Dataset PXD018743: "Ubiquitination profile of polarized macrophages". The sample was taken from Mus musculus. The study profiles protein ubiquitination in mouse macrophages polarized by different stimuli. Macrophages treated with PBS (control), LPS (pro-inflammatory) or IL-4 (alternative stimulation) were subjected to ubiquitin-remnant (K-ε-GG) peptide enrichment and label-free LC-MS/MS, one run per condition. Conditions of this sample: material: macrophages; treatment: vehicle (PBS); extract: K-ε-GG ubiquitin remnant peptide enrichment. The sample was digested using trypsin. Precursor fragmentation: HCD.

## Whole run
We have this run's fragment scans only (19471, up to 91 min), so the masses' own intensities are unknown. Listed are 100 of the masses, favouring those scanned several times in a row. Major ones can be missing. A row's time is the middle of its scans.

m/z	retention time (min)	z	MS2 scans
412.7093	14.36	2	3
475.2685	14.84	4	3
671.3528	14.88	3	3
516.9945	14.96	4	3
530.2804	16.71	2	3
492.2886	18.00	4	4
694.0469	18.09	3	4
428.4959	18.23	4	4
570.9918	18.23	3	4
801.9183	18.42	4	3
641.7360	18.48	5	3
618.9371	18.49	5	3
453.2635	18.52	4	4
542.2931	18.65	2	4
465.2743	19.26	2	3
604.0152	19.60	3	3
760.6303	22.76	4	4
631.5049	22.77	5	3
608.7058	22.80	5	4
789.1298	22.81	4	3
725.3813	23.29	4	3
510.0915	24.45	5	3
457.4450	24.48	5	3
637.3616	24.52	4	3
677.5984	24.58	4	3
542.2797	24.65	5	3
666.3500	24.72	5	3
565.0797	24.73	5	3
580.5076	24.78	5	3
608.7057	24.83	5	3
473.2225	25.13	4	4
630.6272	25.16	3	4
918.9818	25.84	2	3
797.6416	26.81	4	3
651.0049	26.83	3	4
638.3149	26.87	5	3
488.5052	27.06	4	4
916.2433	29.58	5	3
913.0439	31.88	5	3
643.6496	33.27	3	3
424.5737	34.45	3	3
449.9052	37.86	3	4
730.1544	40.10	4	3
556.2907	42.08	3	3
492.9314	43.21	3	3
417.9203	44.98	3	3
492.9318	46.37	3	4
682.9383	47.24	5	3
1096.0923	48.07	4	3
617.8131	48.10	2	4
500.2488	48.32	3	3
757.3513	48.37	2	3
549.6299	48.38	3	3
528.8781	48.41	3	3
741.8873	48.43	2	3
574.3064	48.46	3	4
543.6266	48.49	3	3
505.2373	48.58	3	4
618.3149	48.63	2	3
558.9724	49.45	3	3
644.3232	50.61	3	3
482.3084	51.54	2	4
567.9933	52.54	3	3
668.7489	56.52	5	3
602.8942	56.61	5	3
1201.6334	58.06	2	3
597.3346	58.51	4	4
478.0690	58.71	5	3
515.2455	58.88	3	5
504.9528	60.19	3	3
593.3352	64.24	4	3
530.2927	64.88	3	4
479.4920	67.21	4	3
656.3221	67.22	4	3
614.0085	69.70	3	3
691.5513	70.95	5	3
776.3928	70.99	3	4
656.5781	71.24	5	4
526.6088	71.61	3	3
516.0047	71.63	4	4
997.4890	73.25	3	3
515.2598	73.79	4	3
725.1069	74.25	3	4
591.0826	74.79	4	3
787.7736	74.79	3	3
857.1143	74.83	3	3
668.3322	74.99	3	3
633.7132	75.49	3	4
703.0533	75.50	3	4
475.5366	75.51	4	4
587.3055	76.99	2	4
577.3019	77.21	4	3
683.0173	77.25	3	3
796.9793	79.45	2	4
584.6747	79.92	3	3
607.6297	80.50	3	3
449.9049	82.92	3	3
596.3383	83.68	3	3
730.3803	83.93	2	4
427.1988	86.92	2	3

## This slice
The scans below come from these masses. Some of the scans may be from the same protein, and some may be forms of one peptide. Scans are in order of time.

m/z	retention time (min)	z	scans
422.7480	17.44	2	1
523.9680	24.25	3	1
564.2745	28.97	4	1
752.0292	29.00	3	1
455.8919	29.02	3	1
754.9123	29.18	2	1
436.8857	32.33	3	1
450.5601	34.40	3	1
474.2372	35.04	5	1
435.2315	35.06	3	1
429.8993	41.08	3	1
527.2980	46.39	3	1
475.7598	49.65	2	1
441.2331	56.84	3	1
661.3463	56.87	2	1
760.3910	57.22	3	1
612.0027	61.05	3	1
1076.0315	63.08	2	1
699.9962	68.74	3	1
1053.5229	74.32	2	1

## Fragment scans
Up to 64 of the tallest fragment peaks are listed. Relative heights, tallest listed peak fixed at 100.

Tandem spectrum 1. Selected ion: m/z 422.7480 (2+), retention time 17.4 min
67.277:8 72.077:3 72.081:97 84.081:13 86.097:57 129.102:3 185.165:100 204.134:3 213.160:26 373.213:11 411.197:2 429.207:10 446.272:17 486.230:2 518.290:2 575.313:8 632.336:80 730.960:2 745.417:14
Matches:
1. VLGEK(+114.04)GK (0.98)
Protein: Pyruvate kinase PKM (Pkm, P52480)
Fragment matches: {"72.081": "Imm-V", "84.081": "Imm-K-NH3", "86.097": "Imm-L/I", "129.102": "y1-H2O", "185.165": "a2", "204.134": "y2", "213.160": "b2", "373.213": "y6++", "411.197": "internal GEK(+114.04)-H2O", "429.207": "internal GEK(+114.04)", "446.272": "y3", "486.230": "internal GEK(+114.04)G", "575.313": "y4", "632.336": "y5", "745.417": "y6"}

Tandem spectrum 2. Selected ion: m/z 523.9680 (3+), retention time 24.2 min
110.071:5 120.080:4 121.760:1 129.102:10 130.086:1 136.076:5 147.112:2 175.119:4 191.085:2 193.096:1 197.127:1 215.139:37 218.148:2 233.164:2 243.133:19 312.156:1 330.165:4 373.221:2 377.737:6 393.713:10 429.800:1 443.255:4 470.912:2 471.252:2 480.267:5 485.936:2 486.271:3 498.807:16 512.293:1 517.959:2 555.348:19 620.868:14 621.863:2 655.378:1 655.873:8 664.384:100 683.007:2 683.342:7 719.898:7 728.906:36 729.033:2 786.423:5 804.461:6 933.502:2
Matches:
1. LESMIK(+114.04)KPRPTR (0.95)
Protein: Pyruvate kinase PKM (Pkm, P52480)
Fragment matches: {"175.119": "y1", "215.139": "a2", "243.133": "b2", "312.156": "b3-H2O", "330.165": "b3", "373.221": "y3", "377.737": "y6++", "443.255": "y10+++", "486.271": "y11+++", "498.807": "y7++", "512.293": "y4-NH3", "517.959": "precursor-H2O+++", "555.348": "y8++", "620.868": "y9++", "655.378": "y10-H2O++", "655.873": "y10-NH3++", "664.384": "y10++", "719.898": "y11-H2O++", "728.906": "y11++"}

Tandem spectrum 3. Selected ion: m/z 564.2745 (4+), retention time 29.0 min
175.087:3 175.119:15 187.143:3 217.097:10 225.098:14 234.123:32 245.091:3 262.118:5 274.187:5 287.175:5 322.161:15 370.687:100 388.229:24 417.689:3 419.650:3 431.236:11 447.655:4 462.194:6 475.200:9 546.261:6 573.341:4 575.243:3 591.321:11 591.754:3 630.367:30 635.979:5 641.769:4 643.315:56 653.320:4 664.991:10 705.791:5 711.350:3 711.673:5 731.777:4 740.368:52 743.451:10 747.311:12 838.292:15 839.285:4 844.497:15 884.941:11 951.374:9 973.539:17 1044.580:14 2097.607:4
Matches:
1. NFSHGTHEYHAETIK(+114.04)NVR (0.99)
Protein: Pyruvate kinase PKM (Pkm, P52480)
Fragment matches: {"175.119": "y1", "234.123": "a2", "245.091": "b2-NH3", "262.118": "b2", "274.187": "y2", "388.229": "y3", "591.321": "y9++", "630.367": "y4", "635.979": "y15+++", "664.991": "y16+++", "705.791": "b12++", "743.451": "y5", "747.311": "b13-H2O++", "844.497": "y6", "884.941": "y14++", "973.539": "y7", "1044.580": "y8"}

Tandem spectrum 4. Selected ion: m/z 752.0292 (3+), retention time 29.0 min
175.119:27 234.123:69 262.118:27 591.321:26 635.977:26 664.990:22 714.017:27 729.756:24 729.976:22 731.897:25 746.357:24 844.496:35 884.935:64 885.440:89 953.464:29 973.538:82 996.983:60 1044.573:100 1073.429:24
The same neutral mass as scan 3, in a different charge state and at about the same time. The peaks in common include that scan's y1, y6, y7, y8, y9++, y14++, y15+++ and y16+++.
Matches:
1. NFSHGTHEYHAETIK(+114.04)NVR (0.90)
Protein: Pyruvate kinase PKM (Pkm, P52480)
Fragment matches: {"175.119": "y1", "234.123": "a2", "262.118": "b2", "591.321": "y9++", "635.977": "y15+++", "664.990": "y16+++", "746.357": "precursor-NH3+++", "844.496": "y6", "884.935": "y14++", "885.440": "y14++ isotope", "953.464": "y15++", "973.538": "y7", "996.983": "y16++", "1044.573": "y8", "1073.429": "b9"}

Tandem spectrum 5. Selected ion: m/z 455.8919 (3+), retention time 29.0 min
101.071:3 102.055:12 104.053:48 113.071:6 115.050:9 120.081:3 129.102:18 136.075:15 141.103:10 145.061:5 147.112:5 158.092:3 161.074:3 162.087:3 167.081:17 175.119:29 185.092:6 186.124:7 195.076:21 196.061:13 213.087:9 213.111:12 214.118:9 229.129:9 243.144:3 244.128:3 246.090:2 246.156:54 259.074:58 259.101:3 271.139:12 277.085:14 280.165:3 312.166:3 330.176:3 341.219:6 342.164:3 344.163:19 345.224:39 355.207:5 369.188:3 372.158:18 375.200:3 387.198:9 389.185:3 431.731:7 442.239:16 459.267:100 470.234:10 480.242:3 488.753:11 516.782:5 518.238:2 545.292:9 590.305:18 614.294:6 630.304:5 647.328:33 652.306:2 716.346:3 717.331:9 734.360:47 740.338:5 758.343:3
Matches:
1. EM(+15.99)IK(+114.04)SGMNVAR (0.99)
Protein: Pyruvate kinase PKM (Pkm, P52480)
Fragment matches: {"102.055": "a1", "104.053": "Imm-M", "145.061": "internal SG", "158.092": "y1-NH3", "175.119": "y1", "186.124": "internal NV-CO", "213.087": "b2-CH4SO", "214.118": "internal NV", "229.129": "y2-NH3", "246.090": "internal MN", "246.156": "y2", "259.074": "b2-H2O", "277.085": "b2", "312.166": "internal K(+114.04)S-H2O", "330.176": "internal K(+114.04)S", "345.224": "y3", "369.188": "internal K(+114.04)SG-H2O", "372.158": "b3-H2O", "387.198": "internal K(+114.04)SG", "442.239": "y4-NH3", "459.267": "y4", "480.242": "y8-NH3++", "488.753": "y8++", "518.238": "internal K(+114.04)SGM", "545.292": "y9++", "590.305": "y5", "614.294": "b4-H2O", "630.304": "y6-NH3", "647.328": "y6", "716.346": "y7-H2O", "717.331": "y7-NH3", "734.360": "y7", "758.343": "b6-H2O"}

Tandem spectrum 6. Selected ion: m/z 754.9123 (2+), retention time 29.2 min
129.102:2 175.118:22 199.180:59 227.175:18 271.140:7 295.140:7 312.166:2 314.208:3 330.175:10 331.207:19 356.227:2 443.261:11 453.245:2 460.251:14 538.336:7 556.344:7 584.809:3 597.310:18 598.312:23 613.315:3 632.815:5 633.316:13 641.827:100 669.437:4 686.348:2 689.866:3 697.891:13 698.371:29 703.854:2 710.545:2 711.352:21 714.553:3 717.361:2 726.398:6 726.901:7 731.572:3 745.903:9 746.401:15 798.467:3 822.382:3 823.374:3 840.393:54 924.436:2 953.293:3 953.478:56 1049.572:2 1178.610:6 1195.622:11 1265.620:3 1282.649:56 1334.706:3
Matches:
1. IISK(+114.04)IENHEGVR (0.99)
Protein: Pyruvate kinase PKM (Pkm, P52480)
Fragment matches: {"175.118": "y1", "199.180": "a2", "227.175": "b2", "312.166": "internal SK(+114.04)-H2O", "314.208": "b3", "330.175": "internal SK(+114.04)", "331.207": "y3", "356.227": "internal K(+114.04)I", "443.261": "internal ISK(+114.04)", "460.251": "y4", "538.336": "b4-H2O", "556.344": "b4", "597.310": "y5", "598.312": "y9++", "633.316": "y10-NH3++", "641.827": "y10++", "698.371": "y11++", "711.352": "y6", "745.903": "precursor-H2O++", "746.401": "precursor-NH3++", "798.467": "b6", "822.382": "y7-H2O", "823.374": "y7-NH3", "840.393": "y7", "953.478": "y8", "1049.572": "b8", "1178.610": "b9", "1195.622": "y9", "1265.620": "y10-NH3", "1282.649": "y10", "1334.706": "b11"}

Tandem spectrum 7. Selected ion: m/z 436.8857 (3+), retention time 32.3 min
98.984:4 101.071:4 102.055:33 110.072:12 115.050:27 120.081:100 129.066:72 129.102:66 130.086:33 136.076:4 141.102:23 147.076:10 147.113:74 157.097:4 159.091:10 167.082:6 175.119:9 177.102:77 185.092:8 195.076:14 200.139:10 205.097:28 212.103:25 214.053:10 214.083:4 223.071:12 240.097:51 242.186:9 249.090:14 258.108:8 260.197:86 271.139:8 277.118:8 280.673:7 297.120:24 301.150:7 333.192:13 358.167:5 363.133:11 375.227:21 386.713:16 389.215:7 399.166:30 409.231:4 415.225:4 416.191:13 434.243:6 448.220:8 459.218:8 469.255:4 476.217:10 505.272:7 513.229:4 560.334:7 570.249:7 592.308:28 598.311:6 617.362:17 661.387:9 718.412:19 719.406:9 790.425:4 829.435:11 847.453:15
Matches:
1. EQGFETK(+114.04)DIK (0.99)
Protein: Adenosine kinase (Adk, P55264)
Fragment matches: {"101.071": "Imm-Q", "102.055": "a1", "120.081": "Imm-F", "129.102": "y1-H2O", "130.086": "y1-NH3", "147.113": "y1", "177.102": "internal GF-CO", "205.097": "internal GF", "240.097": "b2-H2O", "242.186": "y2-H2O", "258.108": "b2", "260.197": "y2", "277.118": "internal FE", "297.120": "b3-H2O", "375.227": "y3", "415.225": "y6-H2O++", "459.218": "internal TK(+114.04)D", "617.362": "y4", "718.412": "y5", "829.435": "y6-H2O", "847.453": "y6"}

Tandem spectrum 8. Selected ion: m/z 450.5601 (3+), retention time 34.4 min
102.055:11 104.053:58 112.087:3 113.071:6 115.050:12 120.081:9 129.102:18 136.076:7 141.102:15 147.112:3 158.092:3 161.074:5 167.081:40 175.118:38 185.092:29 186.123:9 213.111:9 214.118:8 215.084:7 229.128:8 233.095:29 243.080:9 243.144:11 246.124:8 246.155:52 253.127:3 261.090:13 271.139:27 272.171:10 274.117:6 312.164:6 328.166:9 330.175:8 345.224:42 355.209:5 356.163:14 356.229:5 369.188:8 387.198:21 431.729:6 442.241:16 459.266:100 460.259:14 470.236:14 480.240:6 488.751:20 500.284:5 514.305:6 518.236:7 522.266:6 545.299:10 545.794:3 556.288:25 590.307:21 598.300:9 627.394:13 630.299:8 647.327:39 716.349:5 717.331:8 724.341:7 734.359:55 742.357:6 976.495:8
Relative to scan 5, this peptide measures about 16.00 Da lighter. The peaks in common include scan 5's y2, y3, y4, y5, y6, y7, y8++ and y9++. Shifted by that mass: scan 5's b2 to 261.090.
Matches:
1. EMIK(+114.04)SGMNVAR (0.99)
Protein: Pyruvate kinase PKM (Pkm, P52480)
Fragment matches: {"102.055": "a1", "104.053": "Imm-M", "112.087": "Imm-R-NH3", "158.092": "y1-NH3", "175.118": "y1", "186.123": "internal NV-CO", "214.118": "internal NV", "229.128": "y2-NH3", "233.095": "a2", "243.080": "b2-H2O", "246.155": "y2", "261.090": "b2", "312.164": "internal K(+114.04)S-H2O", "330.175": "internal K(+114.04)S", "345.224": "y3", "356.163": "b3-H2O", "356.229": "internal IK(+114.04)", "369.188": "internal K(+114.04)SG-H2O", "387.198": "internal K(+114.04)SG", "442.241": "y4-NH3", "459.266": "y4", "480.240": "y8-NH3++", "488.751": "y8++", "500.284": "internal IK(+114.04)SG", "518.236": "internal K(+114.04)SGM", "545.299": "y9++", "590.307": "y5", "598.300": "b4-H2O", "630.299": "y6-NH3", "647.327": "y6", "716.349": "y7-H2O", "717.331": "y7-NH3", "734.359": "y7", "742.357": "b6-H2O", "976.495": "y8"}

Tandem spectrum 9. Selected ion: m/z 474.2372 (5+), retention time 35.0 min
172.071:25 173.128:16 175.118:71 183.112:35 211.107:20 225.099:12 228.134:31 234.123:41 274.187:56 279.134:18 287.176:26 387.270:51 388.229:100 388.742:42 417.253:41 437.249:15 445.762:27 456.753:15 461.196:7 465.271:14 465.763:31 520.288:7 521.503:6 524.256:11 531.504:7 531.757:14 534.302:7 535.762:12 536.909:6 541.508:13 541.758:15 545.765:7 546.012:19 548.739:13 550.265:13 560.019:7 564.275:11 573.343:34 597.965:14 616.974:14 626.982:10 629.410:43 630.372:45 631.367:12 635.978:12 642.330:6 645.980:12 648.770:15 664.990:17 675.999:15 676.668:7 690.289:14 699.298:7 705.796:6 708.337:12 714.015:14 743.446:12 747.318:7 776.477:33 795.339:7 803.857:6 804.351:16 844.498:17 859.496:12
Relative to scan 3, this peptide measures about 113.08 Da heavier. The peaks in common include that scan's y1, y2, y3, y4, y5, y6, y15+++ and y16+++.
Matches:
1. LNFSHGTHEYHAETIK(+114.04)NVR (0.99)
Protein: Pyruvate kinase PKM (Pkm, P52480)
Fragment matches: {"175.118": "y1", "211.107": "b2-NH3", "228.134": "b2", "274.187": "y2", "388.229": "y3", "630.372": "y4", "635.978": "y15+++", "664.990": "y16+++", "714.015": "y17+++", "743.446": "y5", "803.857": "b14-H2O++", "804.351": "b14-NH3++", "844.498": "y6"}

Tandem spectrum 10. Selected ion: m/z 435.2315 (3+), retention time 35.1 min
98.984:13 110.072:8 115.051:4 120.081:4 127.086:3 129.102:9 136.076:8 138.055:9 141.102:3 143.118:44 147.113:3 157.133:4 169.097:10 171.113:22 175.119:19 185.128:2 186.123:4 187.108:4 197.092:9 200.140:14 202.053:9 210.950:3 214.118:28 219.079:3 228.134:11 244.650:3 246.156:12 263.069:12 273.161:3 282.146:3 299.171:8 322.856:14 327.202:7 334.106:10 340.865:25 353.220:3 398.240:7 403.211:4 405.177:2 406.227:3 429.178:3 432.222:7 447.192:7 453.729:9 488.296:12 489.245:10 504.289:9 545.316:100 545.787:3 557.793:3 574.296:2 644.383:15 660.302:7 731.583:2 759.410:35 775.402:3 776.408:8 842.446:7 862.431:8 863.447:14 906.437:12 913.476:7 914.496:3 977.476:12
Matches:
1. VNLAM(+15.99)DVGK(+114.04)AR (0.99)
Protein: Pyruvate kinase PKM (Pkm, P52480)
Fragment matches: {"157.133": "internal LA-CO", "175.119": "y1", "185.128": "internal LA", "186.123": "a2", "197.092": "b2-NH3", "200.140": "internal NL-CO", "214.118": "b2", "219.079": "internal AM(+15.99)", "228.134": "internal NL", "244.650": "y3++", "246.156": "y2", "263.069": "internal M(+15.99)D", "273.161": "y4++", "299.171": "internal NLA", "327.202": "b3", "334.106": "internal AM(+15.99)D", "398.240": "b4", "447.192": "internal LAM(+15.99)D", "453.729": "y7++", "488.296": "y3", "489.245": "y8++", "545.316": "y4", "545.787": "y9++", "644.383": "y5", "660.302": "b6", "759.410": "y6", "842.446": "y7-CH4SO", "906.437": "y7", "977.476": "y8"}

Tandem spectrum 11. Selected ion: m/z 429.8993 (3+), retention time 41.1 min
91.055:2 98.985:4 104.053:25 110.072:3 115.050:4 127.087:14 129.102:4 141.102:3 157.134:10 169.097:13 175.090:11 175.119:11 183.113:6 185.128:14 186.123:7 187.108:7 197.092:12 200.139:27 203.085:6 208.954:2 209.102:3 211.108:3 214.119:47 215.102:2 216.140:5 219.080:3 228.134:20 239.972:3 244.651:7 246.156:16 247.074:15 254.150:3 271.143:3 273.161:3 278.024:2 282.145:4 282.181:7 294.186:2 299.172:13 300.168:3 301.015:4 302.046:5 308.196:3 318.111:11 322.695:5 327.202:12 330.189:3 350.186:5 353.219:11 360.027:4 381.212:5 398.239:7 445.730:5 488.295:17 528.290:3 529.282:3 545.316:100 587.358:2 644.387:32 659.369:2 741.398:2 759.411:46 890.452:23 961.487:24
Compared with scan 10, the neutral mass is about 16.00 Da lighter. The peaks in common include that scan's y1, y2, y3, y3++, y4, y4++, y5 and y6. Moved by the same mass, divided by the ion's charge: scan 10's y7 to 890.452, y7++ to 445.730, y8 to 961.487.
Matches:
1. VNLAMDVGK(+114.04)AR (0.99)
Protein: Pyruvate kinase PKM (Pkm, P52480)
Fragment matches: {"104.053": "Imm-M", "157.134": "internal LA-CO", "175.090": "internal AM-CO", "175.119": "y1", "185.128": "internal LA", "186.123": "a2", "187.108": "internal DV-CO", "197.092": "b2-NH3", "200.139": "internal NL-CO", "203.085": "internal AM", "214.119": "b2", "215.102": "internal DV", "219.080": "internal MD-CO", "228.134": "internal NL", "244.651": "y3++", "246.156": "y2", "247.074": "internal MD", "273.161": "y4++", "299.172": "internal NLA", "300.168": "internal GK(+114.04)", "318.111": "internal AMD", "322.695": "y5++", "327.202": "b3", "381.212": "b4-NH3", "398.239": "b4", "445.730": "y7++", "488.295": "y3", "528.290": "y4-NH3", "529.282": "b5", "545.316": "y4", "644.387": "y5", "741.398": "y6-H2O", "759.411": "y6", "890.452": "y7", "961.487": "y8"}

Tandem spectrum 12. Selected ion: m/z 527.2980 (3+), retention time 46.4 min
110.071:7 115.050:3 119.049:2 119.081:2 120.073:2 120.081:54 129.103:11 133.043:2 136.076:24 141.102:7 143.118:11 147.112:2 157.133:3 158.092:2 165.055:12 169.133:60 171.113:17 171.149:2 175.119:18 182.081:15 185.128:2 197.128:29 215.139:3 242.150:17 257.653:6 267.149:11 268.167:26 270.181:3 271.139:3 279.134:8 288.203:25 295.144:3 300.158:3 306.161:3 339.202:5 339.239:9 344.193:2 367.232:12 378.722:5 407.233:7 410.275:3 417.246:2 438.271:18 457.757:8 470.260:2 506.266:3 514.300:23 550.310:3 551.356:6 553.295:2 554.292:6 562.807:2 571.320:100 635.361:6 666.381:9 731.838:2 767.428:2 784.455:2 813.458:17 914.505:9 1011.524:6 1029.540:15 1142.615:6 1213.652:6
Matches:
1. PVAVALDTK(+114.04)GPEIR (0.99)
Protein: Pyruvate kinase PKM (Pkm, P52480)
Fragment matches: {"143.118": "internal VA-CO", "157.133": "internal AL-CO", "158.092": "y1-NH3", "169.133": "a2", "171.113": "internal VA", "175.119": "y1", "185.128": "internal AL", "197.128": "b2", "242.150": "internal AVA", "257.653": "y4++", "268.167": "b3", "270.181": "internal VAV", "288.203": "y2", "300.158": "internal ALD", "339.239": "a4", "344.193": "internal TK(+114.04)", "367.232": "b4", "407.233": "y6++", "410.275": "a5", "417.246": "y3", "438.271": "b5", "457.757": "y7++", "506.266": "y8-H2O++", "514.300": "y4", "551.356": "b6", "554.292": "y5-NH3", "562.807": "y9-H2O++", "571.320": "y5", "666.381": "b7", "767.428": "b8", "813.458": "y6", "914.505": "y7", "1011.524": "y8-H2O", "1029.540": "y8", "1142.615": "y9", "1213.652": "y10"}

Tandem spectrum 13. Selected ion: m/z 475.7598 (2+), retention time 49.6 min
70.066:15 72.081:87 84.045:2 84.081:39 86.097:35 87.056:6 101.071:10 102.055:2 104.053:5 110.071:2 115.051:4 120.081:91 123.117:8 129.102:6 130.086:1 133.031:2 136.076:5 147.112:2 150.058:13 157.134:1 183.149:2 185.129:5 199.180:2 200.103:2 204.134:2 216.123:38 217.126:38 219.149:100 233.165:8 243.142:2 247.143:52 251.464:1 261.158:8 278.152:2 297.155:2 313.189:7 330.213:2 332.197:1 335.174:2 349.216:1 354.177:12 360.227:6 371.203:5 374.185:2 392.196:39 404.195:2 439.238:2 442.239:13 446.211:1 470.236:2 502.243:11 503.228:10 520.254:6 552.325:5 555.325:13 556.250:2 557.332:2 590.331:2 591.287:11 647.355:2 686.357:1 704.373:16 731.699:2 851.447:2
Matches:
1. VFLAQK(+114.04)M (0.99)
Protein: Pyruvate kinase PKM (Pkm, P52480) (or a close relative)
Fragment matches: {"72.081": "Imm-V", "84.045": "Imm-Q-NH3", "86.097": "Imm-L/I", "101.071": "Imm-Q", "104.053": "Imm-M", "120.081": "Imm-F", "150.058": "y1", "157.134": "internal LA-CO", "185.129": "internal LA", "200.103": "internal AQ", "219.149": "a2", "233.165": "internal FL-CO", "247.143": "b2", "261.158": "internal FL", "313.189": "internal LAQ", "332.197": "internal FLA", "360.227": "b3", "371.203": "internal QK(+114.04)", "374.185": "y2-H2O", "392.196": "y2", "442.239": "internal AQK(+114.04)", "502.243": "y3-H2O", "503.228": "y3-NH3", "520.254": "y3", "555.325": "internal LAQK(+114.04)", "591.287": "y4", "704.373": "y5", "851.447": "y6"}

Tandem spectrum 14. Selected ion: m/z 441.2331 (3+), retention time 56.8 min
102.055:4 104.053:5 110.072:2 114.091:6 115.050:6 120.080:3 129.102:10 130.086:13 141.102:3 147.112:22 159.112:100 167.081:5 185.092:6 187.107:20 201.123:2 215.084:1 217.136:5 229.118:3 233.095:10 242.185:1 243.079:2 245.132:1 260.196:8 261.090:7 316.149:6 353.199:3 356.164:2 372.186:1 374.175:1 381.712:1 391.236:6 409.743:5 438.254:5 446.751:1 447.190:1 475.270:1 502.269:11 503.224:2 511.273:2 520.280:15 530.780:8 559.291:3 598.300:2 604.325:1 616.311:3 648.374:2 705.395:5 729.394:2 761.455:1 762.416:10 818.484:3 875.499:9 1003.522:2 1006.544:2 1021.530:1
Matches:
1. SVEMLK(+114.04)EMIK (0.99)
Protein: Pyruvate kinase PKM (Pkm, P52480)
Fragment matches: {"102.055": "Imm-E", "104.053": "Imm-M", "129.102": "y1-H2O", "130.086": "y1-NH3", "147.112": "y1", "159.112": "a2", "187.107": "b2", "201.123": "internal VE-CO", "217.136": "internal ML-CO", "229.118": "internal VE", "233.095": "internal EM-CO", "242.185": "y2-H2O", "243.079": "internal EM-H2O", "245.132": "internal ML", "260.196": "y2", "261.090": "internal EM", "316.149": "b3", "356.164": "internal EML-H2O", "372.186": "internal K(+114.04)E", "374.175": "internal EML", "381.712": "y5++", "391.236": "y3", "438.254": "y6++", "447.190": "b4", "502.269": "y4-H2O", "503.224": "internal K(+114.04)EM", "520.280": "y4", "559.291": "y8-H2O++", "616.311": "internal EMLK(+114.04)", "762.416": "y5", "875.499": "y6", "1006.544": "y7"}

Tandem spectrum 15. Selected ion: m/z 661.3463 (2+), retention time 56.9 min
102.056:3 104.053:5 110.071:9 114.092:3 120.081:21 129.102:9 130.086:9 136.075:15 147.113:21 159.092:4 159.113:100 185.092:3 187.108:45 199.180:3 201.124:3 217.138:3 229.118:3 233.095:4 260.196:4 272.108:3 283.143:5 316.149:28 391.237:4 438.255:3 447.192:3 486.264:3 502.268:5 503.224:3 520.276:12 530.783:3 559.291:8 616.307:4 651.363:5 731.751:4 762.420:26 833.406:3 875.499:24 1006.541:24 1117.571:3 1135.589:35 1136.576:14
Same neutral mass as scan 14, at another charge and at about the same time. Shared peaks include that scan's y1, y2, y3, y4, y5, y6, y6++ and y7.
Matches:
1. SVEMLK(+114.04)EMIK (0.99)
Protein: Pyruvate kinase PKM (Pkm, P52480)
Fragment matches: {"102.056": "Imm-E", "104.053": "Imm-M", "129.102": "y1-H2O", "130.086": "y1-NH3", "147.113": "y1", "159.113": "a2", "187.108": "b2", "201.124": "internal VE-CO", "229.118": "internal VE", "260.196": "y2", "316.149": "b3", "391.237": "y3", "438.255": "y6++", "447.192": "b4", "502.268": "y4-H2O", "503.224": "internal K(+114.04)EM", "520.276": "y4", "559.291": "y8-H2O++", "616.307": "internal EMLK(+114.04)", "762.420": "y5", "875.499": "y6", "1006.541": "y7", "1117.571": "y8-H2O", "1135.589": "y8"}

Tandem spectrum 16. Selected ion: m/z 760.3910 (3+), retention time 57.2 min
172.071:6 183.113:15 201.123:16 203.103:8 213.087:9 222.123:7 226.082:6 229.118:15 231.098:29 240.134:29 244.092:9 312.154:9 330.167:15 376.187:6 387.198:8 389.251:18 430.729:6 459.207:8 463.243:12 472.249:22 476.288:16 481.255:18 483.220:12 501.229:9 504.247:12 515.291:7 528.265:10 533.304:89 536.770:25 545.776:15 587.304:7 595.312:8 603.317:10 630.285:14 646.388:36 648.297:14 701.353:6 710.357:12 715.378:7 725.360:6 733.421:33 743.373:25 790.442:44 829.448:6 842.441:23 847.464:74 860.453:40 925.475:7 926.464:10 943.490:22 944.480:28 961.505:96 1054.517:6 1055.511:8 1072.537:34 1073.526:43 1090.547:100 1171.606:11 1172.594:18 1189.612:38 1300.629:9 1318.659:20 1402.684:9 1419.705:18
Matches:
1. EKGADFLVTEVENGGSLGSK(+114.04)K (0.98)
Protein: Pyruvate kinase PKM (Pkm, P52480)
Fragment matches: {"172.071": "internal NG", "183.113": "internal VT-H2O", "201.123": "internal VT", "203.103": "internal TE-CO", "213.087": "internal TE-H2O", "226.082": "internal EN-H2O", "229.118": "internal EV", "231.098": "internal TE", "240.134": "b2-H2O", "244.092": "internal EN", "312.154": "internal VTE-H2O", "330.167": "internal VTE", "376.187": "internal DFL", "387.198": "internal GSK(+114.04)", "389.251": "y2", "430.729": "b8++", "459.207": "internal TEVE", "472.249": "b9-H2O++", "476.288": "y3", "481.255": "b9++", "483.220": "b5-H2O", "501.229": "b5", "515.291": "y4-H2O", "533.304": "y4", "536.770": "b10-H2O++", "545.776": "b10++", "595.312": "b11++", "630.285": "b6-H2O", "646.388": "y5", "648.297": "b6", "701.353": "y13-H2O++", "710.357": "y13++", "733.421": "y6", "743.373": "b7-H2O", "790.442": "y7", "829.448": "y8-H2O", "842.441": "b8-H2O", "847.464": "y8", "860.453": "b8", "943.490": "b9-H2O", "944.480": "b9-NH3", "961.505": "b9", "1072.537": "b10-H2O", "1073.526": "b10-NH3", "1090.547": "b10", "1171.606": "b11-H2O", "1172.594": "b11-NH3", "1189.612": "b11", "1300.629": "b12-H2O", "1318.659": "b12", "1402.684": "y13-NH3", "1419.705": "y13"}

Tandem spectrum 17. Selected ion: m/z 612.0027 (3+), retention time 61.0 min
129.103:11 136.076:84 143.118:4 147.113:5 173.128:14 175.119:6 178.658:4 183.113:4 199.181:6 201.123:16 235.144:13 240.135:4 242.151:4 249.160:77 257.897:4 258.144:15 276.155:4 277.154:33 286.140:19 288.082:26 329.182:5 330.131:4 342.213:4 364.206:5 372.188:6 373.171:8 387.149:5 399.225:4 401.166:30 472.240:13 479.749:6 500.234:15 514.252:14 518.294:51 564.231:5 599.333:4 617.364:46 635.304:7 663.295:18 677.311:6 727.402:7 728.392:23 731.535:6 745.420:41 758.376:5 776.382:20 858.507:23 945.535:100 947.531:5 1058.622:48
Matches:
1. IYVDDGLISLQVK(+114.04)EK (0.99)
Protein: Pyruvate kinase PKM (Pkm, P52480)
Fragment matches: {"129.103": "y1-H2O", "136.076": "Imm-Y", "147.113": "y1", "173.128": "internal IS-CO", "183.113": "internal IS-H2O", "201.123": "internal IS", "242.151": "internal LQ", "249.160": "a2", "258.144": "y2-H2O", "276.155": "y2", "277.154": "b2", "286.140": "internal DGL", "288.082": "internal DDG", "329.182": "internal SLQ", "330.131": "internal VDD", "342.213": "internal VK(+114.04)", "364.206": "y5-H2O++", "372.188": "internal K(+114.04)E", "387.149": "internal VDDG", "399.225": "internal DGLI", "401.166": "internal DDGL", "518.294": "y3", "617.364": "y4", "635.304": "a6", "663.295": "b6", "727.402": "y5-H2O", "728.392": "y5-NH3", "745.420": "y5", "758.376": "b7-H2O", "776.382": "b7", "858.507": "y6", "945.535": "y7", "1058.622": "y8"}

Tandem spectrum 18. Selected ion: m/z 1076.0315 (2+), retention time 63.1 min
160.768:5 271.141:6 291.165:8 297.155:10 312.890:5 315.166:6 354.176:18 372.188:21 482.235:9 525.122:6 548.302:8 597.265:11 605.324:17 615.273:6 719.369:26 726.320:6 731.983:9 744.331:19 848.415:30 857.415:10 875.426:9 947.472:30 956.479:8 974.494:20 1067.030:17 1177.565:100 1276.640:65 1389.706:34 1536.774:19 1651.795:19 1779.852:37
Matches:
1. EK(+114.04)GADFLVTEVENGGSLGSK (0.99)
Protein: Pyruvate kinase PKM (Pkm, P52480)
Fragment matches: {"291.165": "y3", "315.166": "internal GGSL", "354.176": "b2-H2O", "372.188": "b2", "482.235": "b4-H2O", "548.302": "y6", "597.265": "b5-H2O", "605.324": "y7", "615.273": "b5", "719.369": "y8", "744.331": "b6-H2O", "848.415": "y9", "857.415": "b7-H2O", "875.426": "b7", "947.472": "y10", "956.479": "b8-H2O", "974.494": "b8", "1067.030": "precursor-H2O++", "1177.565": "y12", "1276.640": "y13", "1389.706": "y14", "1536.774": "y15", "1651.795": "y16", "1779.852": "y18"}

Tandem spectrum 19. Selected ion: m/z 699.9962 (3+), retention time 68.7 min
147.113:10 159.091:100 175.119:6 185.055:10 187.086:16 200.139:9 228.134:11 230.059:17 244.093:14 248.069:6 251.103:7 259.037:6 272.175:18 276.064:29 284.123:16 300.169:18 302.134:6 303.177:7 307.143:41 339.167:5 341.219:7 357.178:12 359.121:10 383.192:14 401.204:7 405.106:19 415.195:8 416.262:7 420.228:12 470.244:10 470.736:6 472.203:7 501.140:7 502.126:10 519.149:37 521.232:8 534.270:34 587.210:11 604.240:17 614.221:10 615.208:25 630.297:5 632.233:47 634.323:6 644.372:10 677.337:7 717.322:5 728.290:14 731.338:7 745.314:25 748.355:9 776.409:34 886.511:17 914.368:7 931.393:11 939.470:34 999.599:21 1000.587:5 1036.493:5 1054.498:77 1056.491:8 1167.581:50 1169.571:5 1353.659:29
Matches:
1. C(+57.02)DENILWLDYK(+114.04)NIC(+57.02)K (0.99)
Protein: Pyruvate kinase PKM (Pkm, P52480)
Fragment matches: {"147.113": "y1", "159.091": "Imm-W", "200.139": "internal NI-CO", "228.134": "internal NI", "244.093": "internal EN", "248.069": "a2", "272.175": "internal LW-CO", "276.064": "b2", "300.169": "internal LW", "307.143": "y2", "339.167": "internal ENI-H2O", "341.219": "internal NIL", "357.178": "internal ENI", "359.121": "internal DEN", "405.106": "b3", "415.195": "internal WLD", "420.228": "y3", "470.244": "y6++", "472.203": "internal DENI", "501.140": "b4-H2O", "502.126": "b4-NH3", "519.149": "b4", "521.232": "internal DYK(+114.04)", "534.270": "y4", "604.240": "a5", "614.221": "b5-H2O", "615.208": "b5-NH3", "630.297": "internal K(+114.04)NIC(+57.02)", "632.233": "b5", "677.337": "y9++", "717.322": "a6", "728.290": "b6-NH3", "745.314": "b6", "776.409": "y5", "914.368": "b7-NH3", "931.393": "b7", "939.470": "y6", "1036.493": "y7-H2O", "1054.498": "y7", "1167.581": "y8", "1353.659": "y9"}

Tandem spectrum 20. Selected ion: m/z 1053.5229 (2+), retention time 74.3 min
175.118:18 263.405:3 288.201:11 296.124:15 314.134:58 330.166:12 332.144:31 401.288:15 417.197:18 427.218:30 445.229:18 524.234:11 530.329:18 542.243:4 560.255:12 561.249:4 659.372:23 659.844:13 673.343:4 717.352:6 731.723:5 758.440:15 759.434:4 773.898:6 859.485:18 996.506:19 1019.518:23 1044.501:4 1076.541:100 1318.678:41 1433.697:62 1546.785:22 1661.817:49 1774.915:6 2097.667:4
Matches:
1. (+42.01)-TSTLDLDK(+114.04)GC(+57.02)TVEELLR (0.99)
Protein: RAS guanyl-releasing protein 2 (Rasgrp2, Q9QUG9)
Fragment matches: {"175.118": "y1", "288.201": "y2", "314.134": "b3-H2O", "330.166": "internal TLD", "332.144": "b3", "401.288": "y3", "417.197": "internal STLD", "427.218": "b4-H2O", "445.229": "b4", "530.329": "y4", "542.243": "b5-H2O", "560.255": "b5", "659.372": "y5", "659.844": "y10++", "673.343": "b6", "717.352": "y11++", "758.440": "y6", "773.898": "y12++", "859.485": "y7", "1019.518": "y8", "1076.541": "y9", "1318.678": "y10", "1433.697": "y11", "1546.785": "y12", "1661.817": "y13", "1774.915": "y14"}

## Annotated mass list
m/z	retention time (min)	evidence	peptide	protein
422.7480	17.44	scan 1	VLGEK(+114.04)GK	Pkm
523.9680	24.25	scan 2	LESMIK(+114.04)KPRPTR	Pkm
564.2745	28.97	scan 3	NFSHGTHEYHAETIK(+114.04)NVR	Pkm
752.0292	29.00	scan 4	NFSHGTHEYHAETIK(+114.04)NVR	Pkm
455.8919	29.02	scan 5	EM(+15.99)IK(+114.04)SGMNVAR	Pkm
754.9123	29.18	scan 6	IISK(+114.04)IENHEGVR	Pkm
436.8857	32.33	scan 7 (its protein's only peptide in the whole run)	EQGFETK(+114.04)DIK	Adk (rests on one peptide)
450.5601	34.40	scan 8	EMIK(+114.04)SGMNVAR	Pkm
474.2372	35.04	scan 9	LNFSHGTHEYHAETIK(+114.04)NVR	Pkm
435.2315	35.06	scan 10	VNLAM(+15.99)DVGK(+114.04)AR	Pkm
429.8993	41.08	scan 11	VNLAMDVGK(+114.04)AR	Pkm
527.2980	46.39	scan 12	PVAVALDTK(+114.04)GPEIR	Pkm
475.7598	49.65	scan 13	VFLAQK(+114.04)M	Pkm (or a close relative)
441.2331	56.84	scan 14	SVEMLK(+114.04)EMIK	Pkm
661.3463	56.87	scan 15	SVEMLK(+114.04)EMIK	Pkm
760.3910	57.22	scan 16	EKGADFLVTEVENGGSLGSK(+114.04)K	Pkm
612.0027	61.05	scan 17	IYVDDGLISLQVK(+114.04)EK	Pkm
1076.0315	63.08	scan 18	EK(+114.04)GADFLVTEVENGGSLGSK	Pkm
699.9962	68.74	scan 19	C(+57.02)DENILWLDYK(+114.04)NIC(+57.02)K	Pkm
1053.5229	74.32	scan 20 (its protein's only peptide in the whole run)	(+42.01)-TSTLDLDK(+114.04)GC(+57.02)TVEELLR	Rasgrp2 (rests on one peptide)

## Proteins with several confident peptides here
- Scans 1, 2, 3, 4, 5, 6, 8, 9, 10, 11, 12, 13, 14, 15, 16, 17, 18 and 19: 14 peptides of Pyruvate kinase PKM (Pkm, P52480). These scans cover residues 57-92, 107-120, 152-166, 174-207, 257-263, 267-278, 306-312, 331-342 and 490-500 of its 531 residues. 1 of the peptides could also come from a close relative.